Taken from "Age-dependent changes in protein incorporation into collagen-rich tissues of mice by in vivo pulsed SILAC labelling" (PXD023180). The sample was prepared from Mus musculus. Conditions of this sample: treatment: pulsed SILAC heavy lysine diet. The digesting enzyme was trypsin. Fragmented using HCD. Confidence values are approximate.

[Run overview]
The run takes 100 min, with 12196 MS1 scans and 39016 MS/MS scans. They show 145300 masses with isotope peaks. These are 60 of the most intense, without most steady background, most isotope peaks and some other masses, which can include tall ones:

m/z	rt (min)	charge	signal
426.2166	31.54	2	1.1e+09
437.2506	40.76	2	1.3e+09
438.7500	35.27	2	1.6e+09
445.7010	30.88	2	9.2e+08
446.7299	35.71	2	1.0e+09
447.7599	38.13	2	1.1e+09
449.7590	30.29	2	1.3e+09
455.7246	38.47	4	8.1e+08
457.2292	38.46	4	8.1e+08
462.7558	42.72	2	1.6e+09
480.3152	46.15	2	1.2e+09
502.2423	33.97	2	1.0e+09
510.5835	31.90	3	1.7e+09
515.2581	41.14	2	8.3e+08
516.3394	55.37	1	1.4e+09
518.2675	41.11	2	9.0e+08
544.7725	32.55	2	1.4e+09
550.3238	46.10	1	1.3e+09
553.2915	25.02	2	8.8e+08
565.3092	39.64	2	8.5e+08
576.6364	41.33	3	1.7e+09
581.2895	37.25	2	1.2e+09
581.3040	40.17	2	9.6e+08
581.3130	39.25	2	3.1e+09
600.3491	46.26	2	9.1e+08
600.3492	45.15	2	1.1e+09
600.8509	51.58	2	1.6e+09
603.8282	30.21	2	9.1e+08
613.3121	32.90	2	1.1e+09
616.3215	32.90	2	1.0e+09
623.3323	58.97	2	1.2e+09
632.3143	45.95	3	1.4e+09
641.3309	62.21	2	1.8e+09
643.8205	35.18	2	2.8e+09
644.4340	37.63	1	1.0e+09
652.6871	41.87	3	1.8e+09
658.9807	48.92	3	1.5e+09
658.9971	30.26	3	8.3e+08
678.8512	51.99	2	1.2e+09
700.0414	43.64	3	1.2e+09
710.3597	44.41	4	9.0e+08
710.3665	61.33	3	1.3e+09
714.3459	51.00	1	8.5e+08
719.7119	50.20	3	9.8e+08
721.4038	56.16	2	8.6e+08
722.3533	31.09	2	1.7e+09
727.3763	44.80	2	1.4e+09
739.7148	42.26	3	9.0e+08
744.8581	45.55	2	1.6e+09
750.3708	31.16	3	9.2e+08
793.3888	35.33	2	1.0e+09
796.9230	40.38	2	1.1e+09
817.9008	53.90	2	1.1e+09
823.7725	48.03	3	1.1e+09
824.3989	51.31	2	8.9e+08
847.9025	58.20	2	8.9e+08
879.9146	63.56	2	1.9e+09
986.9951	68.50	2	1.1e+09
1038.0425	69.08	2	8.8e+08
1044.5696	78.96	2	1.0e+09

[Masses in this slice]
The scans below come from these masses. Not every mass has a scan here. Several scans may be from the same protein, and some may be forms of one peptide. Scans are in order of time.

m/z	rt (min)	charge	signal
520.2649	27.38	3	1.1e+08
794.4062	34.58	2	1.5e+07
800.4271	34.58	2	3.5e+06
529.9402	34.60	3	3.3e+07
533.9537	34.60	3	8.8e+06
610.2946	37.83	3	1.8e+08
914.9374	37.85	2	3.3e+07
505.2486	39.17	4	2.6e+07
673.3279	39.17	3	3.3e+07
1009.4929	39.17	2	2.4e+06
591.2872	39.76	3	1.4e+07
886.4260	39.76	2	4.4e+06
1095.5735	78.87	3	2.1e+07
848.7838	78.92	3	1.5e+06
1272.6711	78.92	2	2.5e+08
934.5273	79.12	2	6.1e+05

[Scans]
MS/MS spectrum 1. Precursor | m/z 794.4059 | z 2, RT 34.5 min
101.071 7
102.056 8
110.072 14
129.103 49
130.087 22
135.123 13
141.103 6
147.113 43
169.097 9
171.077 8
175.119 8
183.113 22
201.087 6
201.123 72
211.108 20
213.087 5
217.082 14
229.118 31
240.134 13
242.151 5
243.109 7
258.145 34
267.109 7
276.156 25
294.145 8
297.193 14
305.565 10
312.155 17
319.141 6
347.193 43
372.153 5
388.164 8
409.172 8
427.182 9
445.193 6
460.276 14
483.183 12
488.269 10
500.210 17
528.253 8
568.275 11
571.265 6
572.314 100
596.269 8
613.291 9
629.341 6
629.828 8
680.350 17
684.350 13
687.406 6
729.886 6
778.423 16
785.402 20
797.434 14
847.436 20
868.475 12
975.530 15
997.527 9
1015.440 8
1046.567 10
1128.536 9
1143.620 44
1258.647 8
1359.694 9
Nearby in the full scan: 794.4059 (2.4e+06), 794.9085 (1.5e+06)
Labelled peaks: 572.314: y10²⁺ | 201.123: a2 | 129.103: y1-H2O | 1143.620: y10 | 347.193: y3 | 147.113: y1 | 258.145: y2-H2O | 229.118: b2 | 276.156: y2 | 130.087: y1-NH3 | 785.402: precursor-H2O²⁺ | 211.108: b2-H2O | 847.436: y7 | 312.155: b3-H2O | 680.350: y12²⁺ | 975.530: y8 | 217.082: internal TD | 460.276: y4 | 297.193: internal PAK | 684.350: internal PAKC[Carbamidomethyl]NL | 488.269: y8²⁺ | 1046.567: y9 | 169.097: internal PA | 1359.694: y12 | 1128.536: b10 | 427.182: b4-H2O | 1258.647: y11 | 102.056: a1 | 629.828: y11²⁺ | 388.164: internal C[Carbamidomethyl]NL | 445.193: b4 | 687.406: y6 | 571.265: internal PAKC[Carbamidomethyl]N | 201.087: internal AE | 729.886: y13²⁺ | 141.103: internal PA-CO | 213.087: internal DP
Shortlist: {"EVTDPAKC[Carbamidomethyl]NLLAEK": "99%"}

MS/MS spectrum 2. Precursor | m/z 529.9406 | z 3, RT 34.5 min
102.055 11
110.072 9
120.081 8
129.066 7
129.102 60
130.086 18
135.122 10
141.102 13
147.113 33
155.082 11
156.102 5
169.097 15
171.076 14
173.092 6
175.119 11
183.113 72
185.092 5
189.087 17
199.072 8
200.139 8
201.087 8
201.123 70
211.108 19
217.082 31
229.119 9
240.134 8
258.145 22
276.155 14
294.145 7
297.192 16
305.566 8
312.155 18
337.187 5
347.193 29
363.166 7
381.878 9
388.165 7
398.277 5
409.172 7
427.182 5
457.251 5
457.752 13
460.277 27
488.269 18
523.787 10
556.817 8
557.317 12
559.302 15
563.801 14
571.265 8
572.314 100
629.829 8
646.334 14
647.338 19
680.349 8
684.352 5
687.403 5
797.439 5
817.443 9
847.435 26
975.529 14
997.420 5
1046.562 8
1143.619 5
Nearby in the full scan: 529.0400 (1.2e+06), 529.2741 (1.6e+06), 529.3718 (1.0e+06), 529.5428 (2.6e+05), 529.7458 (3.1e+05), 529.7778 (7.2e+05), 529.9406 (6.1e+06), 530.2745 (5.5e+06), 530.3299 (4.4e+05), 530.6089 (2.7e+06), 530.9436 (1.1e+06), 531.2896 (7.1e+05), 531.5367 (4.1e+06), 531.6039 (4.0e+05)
Same neutral mass as scan 1, at another charge and at about the same time. Recurring here: scan 1's y7, y8, y8²⁺, y9, y10, y10²⁺, y11²⁺ and y12²⁺.
Labelled peaks: 572.314: y10²⁺ | 201.123: a2 | 129.102: y1-H2O | 147.113: y1 | 217.082: internal TD | 347.193: y3 | 460.277: y4 | 847.435: y7 | 258.145: y2-H2O | 211.108: b2-H2O | 312.155: b3-H2O | 488.269: y8²⁺ | 130.086: y1-NH3 | 189.087: internal TD-CO | 297.192: internal PAK | 169.097: internal PA | 276.155: y2 | 563.801: y10-NH3²⁺ | 975.529: y8 | 141.102: internal PA-CO | 102.055: a1 | 523.787: y9²⁺ | 229.119: b2 | 1046.562: y9 | 680.349: y12²⁺ | 200.139: internal AK | 571.265: internal PAKC[Carbamidomethyl]N | 199.072: internal TD-H2O | 201.087: internal AE | 629.829: y11²⁺ | 388.165: internal C[Carbamidomethyl]NL | 173.092: internal AE-CO | 684.352: internal PAKC[Carbamidomethyl]NL | 687.403: y6 | 427.182: b4-H2O | 1143.619: y10
Shortlist: {"EVTDPAKC[Carbamidomethyl]NLLAEK": "99%"}

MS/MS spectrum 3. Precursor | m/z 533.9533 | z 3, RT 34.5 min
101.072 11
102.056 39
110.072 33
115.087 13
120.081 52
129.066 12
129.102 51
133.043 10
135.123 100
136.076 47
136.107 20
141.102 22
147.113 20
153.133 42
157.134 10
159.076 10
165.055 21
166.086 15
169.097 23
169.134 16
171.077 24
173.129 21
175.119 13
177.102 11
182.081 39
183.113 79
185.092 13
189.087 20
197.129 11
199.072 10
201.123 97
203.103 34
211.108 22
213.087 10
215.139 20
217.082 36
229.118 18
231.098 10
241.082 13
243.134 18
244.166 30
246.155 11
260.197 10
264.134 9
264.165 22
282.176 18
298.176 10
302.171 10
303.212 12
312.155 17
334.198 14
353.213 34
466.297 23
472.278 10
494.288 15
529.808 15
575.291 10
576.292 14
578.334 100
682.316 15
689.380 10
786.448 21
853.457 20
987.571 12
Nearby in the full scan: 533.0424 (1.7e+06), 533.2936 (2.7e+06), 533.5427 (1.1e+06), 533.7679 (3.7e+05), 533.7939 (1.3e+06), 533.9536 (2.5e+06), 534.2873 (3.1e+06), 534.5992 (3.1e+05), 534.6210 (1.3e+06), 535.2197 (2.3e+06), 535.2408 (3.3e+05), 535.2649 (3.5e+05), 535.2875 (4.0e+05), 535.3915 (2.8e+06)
Compared with scan 2, this peptide measures about 12.04 Da heavier. The peaks in common include that scan's b2. Shifted by that mass, divided by the ion's charge: scan 2's y8 to 987.571, y8²⁺ to 494.288, y9²⁺ to 529.808, y10²⁺ to 578.334.
Labelled peaks: 135.123: y1-H2O | 578.334: y10²⁺ | 201.123: a2 | 153.133: y1 | 102.056: a1 | 353.213: y3 | 466.297: y4 | 211.108: b2-H2O | 264.165: y2-H2O | 136.107: y1-NH3 | 853.457: y7 | 229.118: b2 | 282.176: y2 | 312.155: b3-H2O | 494.288: y8²⁺ | 529.808: y9²⁺ | 987.571: y8 | 303.212: internal PAK[Label:13C(6)] | 133.043: immonium C(cam) | 302.171: a3
Shortlist: {"EVTDPAK[Label:13C(6)]C[Carbamidomethyl]NLLAEK[Label:13C(6)]": "99%"}

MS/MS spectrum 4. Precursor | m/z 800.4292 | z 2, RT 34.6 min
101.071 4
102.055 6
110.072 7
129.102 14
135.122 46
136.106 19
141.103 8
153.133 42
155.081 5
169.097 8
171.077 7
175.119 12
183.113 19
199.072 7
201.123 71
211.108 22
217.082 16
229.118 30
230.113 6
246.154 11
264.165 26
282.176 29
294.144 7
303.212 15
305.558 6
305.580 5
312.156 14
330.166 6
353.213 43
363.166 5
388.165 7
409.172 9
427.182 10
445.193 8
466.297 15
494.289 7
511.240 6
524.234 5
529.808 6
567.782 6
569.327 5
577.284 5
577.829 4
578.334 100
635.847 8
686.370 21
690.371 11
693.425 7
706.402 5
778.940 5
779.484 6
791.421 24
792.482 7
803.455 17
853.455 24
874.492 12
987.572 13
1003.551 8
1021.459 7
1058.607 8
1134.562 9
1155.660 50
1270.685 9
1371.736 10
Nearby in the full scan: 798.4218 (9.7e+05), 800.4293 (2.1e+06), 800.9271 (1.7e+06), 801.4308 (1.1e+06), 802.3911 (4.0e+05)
Same neutral mass as scan 3, in a different charge state and at about the same time. The peaks in common include scan 3's y2, y3, y4, y7, y8, y8²⁺, y9²⁺ and y10²⁺.
Labelled peaks: 578.334: y10²⁺ | 201.123: a2 | 1155.660: y10 | 135.122: y1-H2O | 353.213: y3 | 153.133: y1 | 229.118: b2 | 282.176: y2 | 264.165: y2-H2O | 791.421: precursor-H2O²⁺ | 853.455: y7 | 211.108: b2-H2O | 686.370: y12²⁺ | 136.106: y1-NH3 | 217.082: internal TD | 466.297: y4 | 303.212: internal PAK[Label:13C(6)] | 312.156: b3-H2O | 987.572: y8 | 690.371: internal PAK[Label:13C(6)]C[Carbamidomethyl]NL | 427.182: b4-H2O | 1371.736: y12 | 1270.685: y11 | 1134.562: b10 | 1058.607: y9 | 169.097: internal PA | 141.103: internal PA-CO | 635.847: y11²⁺ | 445.193: b4 | 494.289: y8²⁺ | 388.165: internal C[Carbamidomethyl]NL | 693.425: y6 | 199.072: internal TD-H2O | 529.808: y9²⁺ | 567.782: b10²⁺ | 511.240: b9²⁺ | 102.055: a1 | 330.166: b3 | 524.234: b5-H2O | 577.284: internal PAK[Label:13C(6)]C[Carbamidomethyl]N | 569.327: y10-H2O²⁺
Shortlist: {"EVTDPAK[Label:13C(6)]C[Carbamidomethyl]NLLAEK[Label:13C(6)]": "99%"}

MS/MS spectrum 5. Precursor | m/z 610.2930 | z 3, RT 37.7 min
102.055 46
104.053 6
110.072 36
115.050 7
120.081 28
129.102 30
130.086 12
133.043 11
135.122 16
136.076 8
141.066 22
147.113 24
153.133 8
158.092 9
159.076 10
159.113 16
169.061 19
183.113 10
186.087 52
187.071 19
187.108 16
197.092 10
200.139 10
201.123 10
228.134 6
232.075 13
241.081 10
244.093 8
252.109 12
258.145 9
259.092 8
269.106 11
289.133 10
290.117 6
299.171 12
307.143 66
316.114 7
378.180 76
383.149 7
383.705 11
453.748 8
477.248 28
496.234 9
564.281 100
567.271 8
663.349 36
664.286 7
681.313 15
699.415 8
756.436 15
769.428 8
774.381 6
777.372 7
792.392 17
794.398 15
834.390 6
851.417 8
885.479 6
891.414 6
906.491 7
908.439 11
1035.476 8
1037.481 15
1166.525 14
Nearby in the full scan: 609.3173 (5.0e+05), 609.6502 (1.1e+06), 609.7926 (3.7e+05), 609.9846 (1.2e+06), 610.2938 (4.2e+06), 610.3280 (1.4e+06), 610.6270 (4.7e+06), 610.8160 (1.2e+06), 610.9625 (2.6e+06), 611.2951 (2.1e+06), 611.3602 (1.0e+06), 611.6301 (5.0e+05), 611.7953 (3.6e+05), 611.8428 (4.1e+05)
Labelled peaks: 564.281: y5 | 378.180: y3 | 307.143: y2 | 186.087: b2 | 102.055: immonium E | 110.072: immonium H | 663.349: y6 | 129.102: y1-H2O | 477.248: y4 | 147.113: y1 | 187.071: internal GE | 169.061: b2-NH3 | 792.392: y7 | 159.113: internal VS-CO | 187.108: internal VS | 681.313: b6 | 794.398: b7 | 1037.481: b10 | 1166.525: b11 | 232.075: internal AC[Carbamidomethyl] | 299.171: b3 | 252.109: internal HN | 130.086: y1-NH3 | 908.439: b9 | 133.043: immonium C(cam) | 269.106: internal MH | 159.076: internal GE-CO | 289.133: y2-H2O | 241.081: internal EE-H2O | 200.139: internal NL-CO | 496.234: internal NLMH | 158.092: a2 | 258.145: internal SVA | 1035.476: y10 | 851.417: b8 | 244.093: internal GGE | 567.271: b5 | 259.092: internal EE | 664.286: b6-NH3 | 316.114: internal GEE | 777.372: b7-NH3 | 115.050: internal GG | 383.149: internal MHN | 228.134: internal NL | 104.053: immonium M | 834.390: b8-NH3 | 290.117: y2-NH3 | 891.414: b9-NH3 | 774.381: y7-H2O
Shortlist: {"ANLMHNLGGEEVSVAC[Carbamidomethyl]K": "99%"}

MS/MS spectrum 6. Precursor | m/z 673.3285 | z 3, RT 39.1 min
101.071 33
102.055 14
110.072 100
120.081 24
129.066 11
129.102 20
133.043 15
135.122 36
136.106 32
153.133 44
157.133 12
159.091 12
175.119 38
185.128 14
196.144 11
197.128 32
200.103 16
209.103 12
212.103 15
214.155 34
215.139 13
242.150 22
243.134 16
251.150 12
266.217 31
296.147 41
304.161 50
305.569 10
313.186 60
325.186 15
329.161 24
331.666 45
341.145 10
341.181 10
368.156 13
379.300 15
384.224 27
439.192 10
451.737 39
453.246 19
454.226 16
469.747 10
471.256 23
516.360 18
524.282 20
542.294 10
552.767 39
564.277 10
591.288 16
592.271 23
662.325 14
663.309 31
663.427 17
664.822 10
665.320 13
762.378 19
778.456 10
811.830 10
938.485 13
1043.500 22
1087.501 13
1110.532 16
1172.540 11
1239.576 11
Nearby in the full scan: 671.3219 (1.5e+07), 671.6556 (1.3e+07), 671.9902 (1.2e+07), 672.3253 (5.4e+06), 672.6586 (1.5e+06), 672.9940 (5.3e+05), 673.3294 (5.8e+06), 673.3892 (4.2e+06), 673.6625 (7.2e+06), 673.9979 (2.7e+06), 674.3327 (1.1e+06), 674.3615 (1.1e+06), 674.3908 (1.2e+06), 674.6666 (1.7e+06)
Labelled peaks: 110.072: immonium H | 331.666: b6-H2O²⁺ | 153.133: y1 | 296.147: b5-H2O²⁺ | 135.122: y1-H2O | 214.155: a2 | 101.071: a1 | 197.128: internal LT-H2O | 136.106: y1-NH3 | 266.217: y2 | 663.309: b6-NH3 | 120.081: immonium F | 592.271: b5-NH3 | 242.150: b2 | 762.378: b7-NH3 | 516.360: y4 | 663.427: y5 | 591.288: b5-H2O | 454.226: b4-H2O | 1110.532: y9 | 325.186: b3-H2O | 379.300: y3 | 133.043: immonium C(cam) | 102.055: immonium E | 662.325: b6-H2O | 215.139: internal LT | 368.156: internal TEH | 938.485: y7 | 251.150: internal HI | 209.103: internal HA | 1239.576: y10 | 778.456: y6 | 439.192: internal TEHA | 811.830: b14-NH3²⁺ | 469.747: y7²⁺
Shortlist: {"QLTEHAVEGDC[Carbamidomethyl]DFHILK[Label:13C(6)]": "99%"}

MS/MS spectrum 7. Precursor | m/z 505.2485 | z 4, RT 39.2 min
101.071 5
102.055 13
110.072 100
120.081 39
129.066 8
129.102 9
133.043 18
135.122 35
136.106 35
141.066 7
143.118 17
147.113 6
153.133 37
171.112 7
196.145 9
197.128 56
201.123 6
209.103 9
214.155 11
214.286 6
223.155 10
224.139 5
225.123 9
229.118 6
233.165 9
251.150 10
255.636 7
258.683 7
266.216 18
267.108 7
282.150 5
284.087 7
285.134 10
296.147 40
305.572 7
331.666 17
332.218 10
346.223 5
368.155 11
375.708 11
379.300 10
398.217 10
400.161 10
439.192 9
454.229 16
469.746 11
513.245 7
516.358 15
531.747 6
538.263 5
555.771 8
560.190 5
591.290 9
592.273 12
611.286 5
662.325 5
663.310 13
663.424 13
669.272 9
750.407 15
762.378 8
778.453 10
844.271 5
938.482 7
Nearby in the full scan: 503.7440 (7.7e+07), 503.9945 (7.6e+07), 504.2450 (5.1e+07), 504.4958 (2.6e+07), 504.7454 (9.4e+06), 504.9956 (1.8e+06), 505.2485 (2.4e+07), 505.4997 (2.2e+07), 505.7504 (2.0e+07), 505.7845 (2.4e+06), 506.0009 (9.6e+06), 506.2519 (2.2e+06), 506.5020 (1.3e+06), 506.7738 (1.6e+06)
Same neutral mass as scan 6, at another charge and at about the same time. Shared peaks include that scan's y1, y2, y3, y4, y5, y6, y7 and y7²⁺.
Labelled peaks: 110.072: immonium H | 296.147: b5-H2O²⁺ | 120.081: immonium F | 153.133: y1 | 135.122: y1-H2O | 136.106: y1-NH3 | 133.043: immonium C(cam) | 266.216: y2 | 331.666: b6-H2O²⁺ | 143.118: internal AV-CO | 454.229: b4-H2O | 516.358: y4 | 663.310: b6-NH3 | 663.424: y5 | 102.055: immonium E | 592.273: b5-NH3 | 214.155: a2 | 368.155: internal TEH | 469.746: y7²⁺ | 251.150: internal HI | 379.300: y3 | 285.134: internal FH | 778.453: y6 | 223.155: internal HI-CO | 332.218: y5²⁺ | 398.217: internal FHI | 400.161: internal DFH | 225.123: b2-NH3 | 209.103: internal HA | 439.192: internal TEHA | 669.272: b12-H2O²⁺ | 591.290: b5-H2O | 762.378: b7-NH3 | 555.771: y9²⁺ | 258.683: y4²⁺ | 513.245: internal DFHI | 171.112: internal AV | 938.482: y7 | 267.108: internal EH | 531.747: b10-H2O²⁺ | 229.118: internal VE | 201.123: internal VE-CO | 611.286: y10-H2O²⁺ | 662.325: b6-H2O | 101.071: a1 | 224.139: b2-H2O | 560.190: internal C[Carbamidomethyl]DFH
Shortlist: {"QLTEHAVEGDC[Carbamidomethyl]DFHILK[Label:13C(6)]": "99%"}

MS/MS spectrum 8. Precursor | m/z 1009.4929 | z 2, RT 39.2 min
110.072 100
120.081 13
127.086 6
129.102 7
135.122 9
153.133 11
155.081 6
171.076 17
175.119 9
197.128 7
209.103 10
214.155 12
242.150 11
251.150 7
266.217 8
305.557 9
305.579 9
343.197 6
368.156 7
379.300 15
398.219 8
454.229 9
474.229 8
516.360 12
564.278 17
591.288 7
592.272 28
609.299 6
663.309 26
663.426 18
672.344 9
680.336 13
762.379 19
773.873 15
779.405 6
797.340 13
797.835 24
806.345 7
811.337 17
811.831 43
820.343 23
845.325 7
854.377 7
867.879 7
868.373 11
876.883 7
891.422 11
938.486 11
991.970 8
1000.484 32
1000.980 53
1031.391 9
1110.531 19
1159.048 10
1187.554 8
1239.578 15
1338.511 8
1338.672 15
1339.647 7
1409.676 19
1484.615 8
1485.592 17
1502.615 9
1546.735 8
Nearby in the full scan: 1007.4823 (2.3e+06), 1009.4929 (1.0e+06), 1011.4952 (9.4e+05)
The same neutral mass as scan 7, at another charge and at about the same time. Recurring here: scan 7's y1, y2, y3, y4, y5 and y7.
Labelled peaks: 110.072: immonium H | 1000.980: precursor-NH3²⁺ | 811.831: b14-NH3²⁺ | 1000.484: precursor-H2O²⁺ | 592.272: b5-NH3 | 663.309: b6-NH3 | 820.343: b14²⁺ | 1110.531: y9 | 1409.676: y12 | 762.379: b7-NH3 | 663.426: y5 | 1485.592: b13-NH3 | 811.337: b14-H2O²⁺ | 773.873: y13²⁺ | 379.300: y3 | 1239.578: y10 | 120.081: immonium F | 680.336: b6 | 214.155: a2 | 516.360: y4 | 891.422: b8-NH3 | 153.133: y1 | 242.150: b2 | 938.486: y7 | 868.373: b15-NH3²⁺ | 209.103: internal HA | 135.122: y1-H2O | 454.229: b4-H2O | 1502.615: b13 | 266.217: y2 | 1546.735: y13 | 398.219: internal FHI | 1484.615: b13-H2O | 474.229: b9-H2O²⁺ | 591.288: b5-H2O | 867.879: b15-H2O²⁺ | 251.150: internal HI | 876.883: b15²⁺ | 368.156: internal TEH | 609.299: b5 | 343.197: b3 | 779.405: b7
Shortlist: {"QLTEHAVEGDC[Carbamidomethyl]DFHILK[Label:13C(6)]": "99%"}

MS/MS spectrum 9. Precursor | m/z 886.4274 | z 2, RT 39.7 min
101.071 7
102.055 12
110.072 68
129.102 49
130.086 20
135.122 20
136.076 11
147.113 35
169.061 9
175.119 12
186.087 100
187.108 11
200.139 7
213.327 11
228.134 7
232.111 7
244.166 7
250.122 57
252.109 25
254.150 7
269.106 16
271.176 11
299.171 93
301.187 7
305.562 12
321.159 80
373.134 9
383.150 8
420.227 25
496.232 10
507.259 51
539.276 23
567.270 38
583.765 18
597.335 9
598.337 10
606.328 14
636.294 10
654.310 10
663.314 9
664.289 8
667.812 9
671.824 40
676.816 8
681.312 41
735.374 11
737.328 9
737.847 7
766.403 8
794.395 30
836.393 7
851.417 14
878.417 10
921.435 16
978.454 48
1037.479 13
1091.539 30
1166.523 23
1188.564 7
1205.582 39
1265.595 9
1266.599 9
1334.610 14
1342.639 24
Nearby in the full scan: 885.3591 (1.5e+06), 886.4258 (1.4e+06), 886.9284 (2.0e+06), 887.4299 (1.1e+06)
Relative to scan 5, this peptide measures about 57.02 Da lighter. Recurring here: scan 5's b3, b5, b6, b7, b8, b10, b11 and y1. Moved by the same mass: that scan's y2 to 250.122, y3 to 321.159, y4 to 420.227, y5 to 507.259, y6 to 606.328.
Labelled peaks: 186.087: b2 | 299.171: b3 | 321.159: y3 | 110.072: immonium H | 250.122: y2 | 507.259: y5 | 129.102: y1-H2O | 978.454: y10 | 681.312: b6 | 671.824: y13²⁺ | 1205.582: y12 | 567.270: b5 | 147.113: y1 | 1091.539: y11 | 794.395: b7 | 252.109: internal HN | 420.227: y4 | 1342.639: y13 | 539.276: a5 | 1166.523: b11 | 130.086: y1-NH3 | 583.765: b11²⁺ | 269.106: internal MH | 921.435: y9 | 606.328: y6 | 851.417: b8 | 1334.610: b13-H2O | 1037.479: b10 | 102.055: immonium E | 187.108: internal VS | 735.374: y7 | 271.176: a3 | 496.232: internal NLMH | 1266.599: b12 iso1 | 1265.595: b12 | 373.134: internal GGEE | 667.812: b13-H2O²⁺ | 169.061: b2-NH3 | 664.289: b6-NH3 | 676.816: b13²⁺ | 383.150: internal MHN | 766.403: a7 | 232.111: y2-H2O | 228.134: internal NL | 200.139: internal NL-CO | 1188.564: y12-NH3
Shortlist: {"ANLMHNLGGEEVSVACK": "99%"}

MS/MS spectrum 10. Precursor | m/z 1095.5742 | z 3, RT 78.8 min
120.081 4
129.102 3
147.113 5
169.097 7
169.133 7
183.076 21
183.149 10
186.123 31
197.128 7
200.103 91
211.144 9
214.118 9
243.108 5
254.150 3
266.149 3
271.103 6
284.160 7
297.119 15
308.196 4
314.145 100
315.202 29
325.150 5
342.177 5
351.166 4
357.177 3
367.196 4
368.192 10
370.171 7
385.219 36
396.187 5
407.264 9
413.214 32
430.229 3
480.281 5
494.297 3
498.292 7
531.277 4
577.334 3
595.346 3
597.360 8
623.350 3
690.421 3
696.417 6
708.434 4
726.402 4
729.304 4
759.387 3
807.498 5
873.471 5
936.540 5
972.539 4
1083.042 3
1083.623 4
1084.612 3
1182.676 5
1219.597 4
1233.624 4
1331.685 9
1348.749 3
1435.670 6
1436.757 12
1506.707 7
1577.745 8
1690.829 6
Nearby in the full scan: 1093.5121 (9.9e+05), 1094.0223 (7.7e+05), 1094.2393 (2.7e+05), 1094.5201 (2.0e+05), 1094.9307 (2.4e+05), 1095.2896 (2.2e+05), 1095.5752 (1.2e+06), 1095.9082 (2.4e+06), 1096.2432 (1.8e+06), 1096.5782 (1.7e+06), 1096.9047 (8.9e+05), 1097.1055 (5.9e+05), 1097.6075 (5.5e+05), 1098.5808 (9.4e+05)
Labelled peaks: 314.145: b3 | 200.103: b2 | 385.219: a4 | 413.214: b4 | 186.123: internal NV-CO | 315.202: y3 | 183.076: b2-NH3 | 297.119: b3-NH3 | 1436.757: y27²⁺ | 183.149: internal PL-CO | 211.144: internal PL | 1331.685: y25²⁺ | 407.264: internal VPLP | 214.118: internal NV | 1577.745: y15 | 597.360: internal PVSTLV | 169.133: internal VP-CO | 197.128: internal VP | 169.097: internal PA | 284.160: internal PVS | 1506.707: y14 | 498.292: internal PVSTL | 1690.829: y16 | 1435.670: y13 | 147.113: y1 | 396.187: b4-NH3 | 342.177: internal QNV | 243.108: internal QN | 531.277: y5 | 120.081: immonium F | 1219.597: y11 | 1233.624: y23²⁺ | 308.196: internal PLP | 129.102: y1-H2O | 759.387: y7 | 595.346: internal PLPVST | 494.297: internal PLPVS | 266.149: internal PVS-H2O | 430.229: y4 | 1348.749: b13 | 1083.042: y20²⁺ | 623.350: b6
Shortlist: {"AQNVPLPVSTLVEFVIAATDC[Carbamidomethyl]TAKEVTDPAK": "99%"}

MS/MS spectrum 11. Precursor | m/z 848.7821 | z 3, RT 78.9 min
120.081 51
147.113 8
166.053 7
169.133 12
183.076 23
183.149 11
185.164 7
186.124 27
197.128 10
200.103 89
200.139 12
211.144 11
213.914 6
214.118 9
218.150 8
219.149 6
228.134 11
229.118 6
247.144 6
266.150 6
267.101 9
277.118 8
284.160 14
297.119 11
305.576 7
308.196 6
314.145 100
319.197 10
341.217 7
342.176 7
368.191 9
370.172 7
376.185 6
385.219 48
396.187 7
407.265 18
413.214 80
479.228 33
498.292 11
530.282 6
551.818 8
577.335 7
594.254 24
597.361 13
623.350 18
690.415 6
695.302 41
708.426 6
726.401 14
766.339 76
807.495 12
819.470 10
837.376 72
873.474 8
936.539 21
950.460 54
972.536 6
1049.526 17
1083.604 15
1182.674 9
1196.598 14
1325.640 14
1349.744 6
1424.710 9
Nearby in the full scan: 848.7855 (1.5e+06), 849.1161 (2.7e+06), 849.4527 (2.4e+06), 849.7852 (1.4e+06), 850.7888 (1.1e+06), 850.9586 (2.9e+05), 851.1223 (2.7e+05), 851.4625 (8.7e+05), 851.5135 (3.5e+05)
Relative to scan 10, this peptide measures about 740.38 Da lighter. The peaks in common include that scan's b2, b3, b4, b6 and y1. Shifted by that mass: that scan's y11 to 479.228 (y4 here), y13 to 695.302 (y6 here), y14 to 766.339 (y7 here), y15 to 837.376 (y8 here), y16 to 950.460 (y9 here).
Labelled peaks: 314.145: b3 | 200.103: b2 | 413.214: b4 | 766.339: y7 | 837.376: y8 | 950.460: y9 | 120.081: immonium F | 385.219: a4 | 695.302: y6 | 479.228: y4 | 186.124: internal NV-CO | 594.254: y5 | 183.076: b2-NH3 | 407.265: internal VPLP | 623.350: b6 | 1049.526: y10 | 1325.640: y12 | 1196.598: y11 | 284.160: internal PVS | 597.361: internal PVSTLV | 200.139: y2-H2O | 169.133: internal VP-CO | 183.149: internal PL-CO | 498.292: internal PVSTL | 211.144: internal PL | 297.119: b3-NH3 | 819.470: b8 | 319.197: y3 | 197.128: internal VP | 1424.710: y13 | 214.118: internal NV | 147.113: y1 | 277.118: internal EF | 218.150: y2 | 396.187: b4-NH3 | 342.176: internal QNV | 266.150: internal PVS-H2O | 308.196: internal PLP | 376.185: internal VEF | 247.144: internal FV | 219.149: internal FV-CO | 229.118: internal VE
Shortlist: {"AQNVPLPVSTLVEFVIAATDC[Carbamidomethyl]TAK": "99%"}

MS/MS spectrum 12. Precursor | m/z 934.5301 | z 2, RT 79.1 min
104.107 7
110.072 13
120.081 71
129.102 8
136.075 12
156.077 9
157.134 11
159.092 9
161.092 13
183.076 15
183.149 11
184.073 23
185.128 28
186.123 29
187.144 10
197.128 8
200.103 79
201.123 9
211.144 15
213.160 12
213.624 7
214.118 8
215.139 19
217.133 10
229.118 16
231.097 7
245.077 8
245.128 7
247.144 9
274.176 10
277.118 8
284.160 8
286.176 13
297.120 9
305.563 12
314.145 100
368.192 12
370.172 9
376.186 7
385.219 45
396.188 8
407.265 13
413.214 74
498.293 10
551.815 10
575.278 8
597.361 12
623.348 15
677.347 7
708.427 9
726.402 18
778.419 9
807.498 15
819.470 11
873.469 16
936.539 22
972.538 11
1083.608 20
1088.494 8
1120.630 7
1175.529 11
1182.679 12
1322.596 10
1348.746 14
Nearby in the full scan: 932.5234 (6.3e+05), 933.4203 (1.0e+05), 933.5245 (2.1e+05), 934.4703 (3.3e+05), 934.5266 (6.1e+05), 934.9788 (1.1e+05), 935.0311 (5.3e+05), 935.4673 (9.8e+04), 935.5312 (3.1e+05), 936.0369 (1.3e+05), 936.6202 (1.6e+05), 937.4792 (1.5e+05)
Against scan 11, this peptide measures about 676.28 Da lighter. Shared peaks include that scan's b2, b3, b4, b6 and b8. Moved by the same mass: that scan's y8 to 161.092 (y2 here), y9 to 274.176 (y3 here).
Labelled peaks: 314.145: b3 | 200.103: b2 | 413.214: b4 | 120.081: immonium F | 385.219: a4 | 623.348: b6 | 183.076: b2-NH3 | 1348.746: b13 | 161.092: y2 | 407.265: internal VPLP | 597.361: internal PVSTLV | 819.470: b8 | 274.176: y3 | 498.293: internal PVSTL | 297.120: b3-NH3 | 284.160: internal PVS | 396.188: b4-NH3 | 376.186: internal VEF | 1120.630: b11
Shortlist: {"AQNVPLPVSTLVEFVIAA": "99%"}

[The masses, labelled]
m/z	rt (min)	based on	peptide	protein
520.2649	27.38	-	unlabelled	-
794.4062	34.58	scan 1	EVTDPAKC[Carbamidomethyl]NLLAEK	Ahsg
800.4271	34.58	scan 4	EVTDPAK[Label:13C(6)]C[Carbamidomethyl]NLLAEK[Label:13C(6)]	Ahsg
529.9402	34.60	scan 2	EVTDPAKC[Carbamidomethyl]NLLAEK	Ahsg
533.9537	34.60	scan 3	EVTDPAK[Label:13C(6)]C[Carbamidomethyl]NLLAEK[Label:13C(6)]	Ahsg
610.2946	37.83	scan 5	ANLMHNLGGEEVSVAC[Carbamidomethyl]K	Ahsg
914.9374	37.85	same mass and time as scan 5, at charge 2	ANLMHNLGGEEVSVAC[Carbamidomethyl]K	Ahsg
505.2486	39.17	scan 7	QLTEHAVEGDC[Carbamidomethyl]DFHILK[Label:13C(6)]	Ahsg
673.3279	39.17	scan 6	QLTEHAVEGDC[Carbamidomethyl]DFHILK[Label:13C(6)]	Ahsg
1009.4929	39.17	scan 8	QLTEHAVEGDC[Carbamidomethyl]DFHILK[Label:13C(6)]	Ahsg
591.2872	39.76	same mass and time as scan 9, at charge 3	ANLMHNLGGEEVSVACK	Ahsg
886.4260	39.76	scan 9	ANLMHNLGGEEVSVACK	Ahsg
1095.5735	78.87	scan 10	AQNVPLPVSTLVEFVIAATDC[Carbamidomethyl]TAKEVTDPAK	Ahsg
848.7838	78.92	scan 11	AQNVPLPVSTLVEFVIAATDC[Carbamidomethyl]TAK	Ahsg
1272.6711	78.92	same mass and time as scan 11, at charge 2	AQNVPLPVSTLVEFVIAATDC[Carbamidomethyl]TAK	Ahsg
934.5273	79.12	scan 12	AQNVPLPVSTLVEFVIAA	Ahsg

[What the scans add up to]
- Scans 1, 2, 3, 4, 5, 6, 7, 8, 9, 10, 11 and 12: 6 peptides of Alpha-2-HS-glycoprotein (Ahsg, P29699). These scans cover residues 104-120, 188-225 and 232-248 of its 345 residues.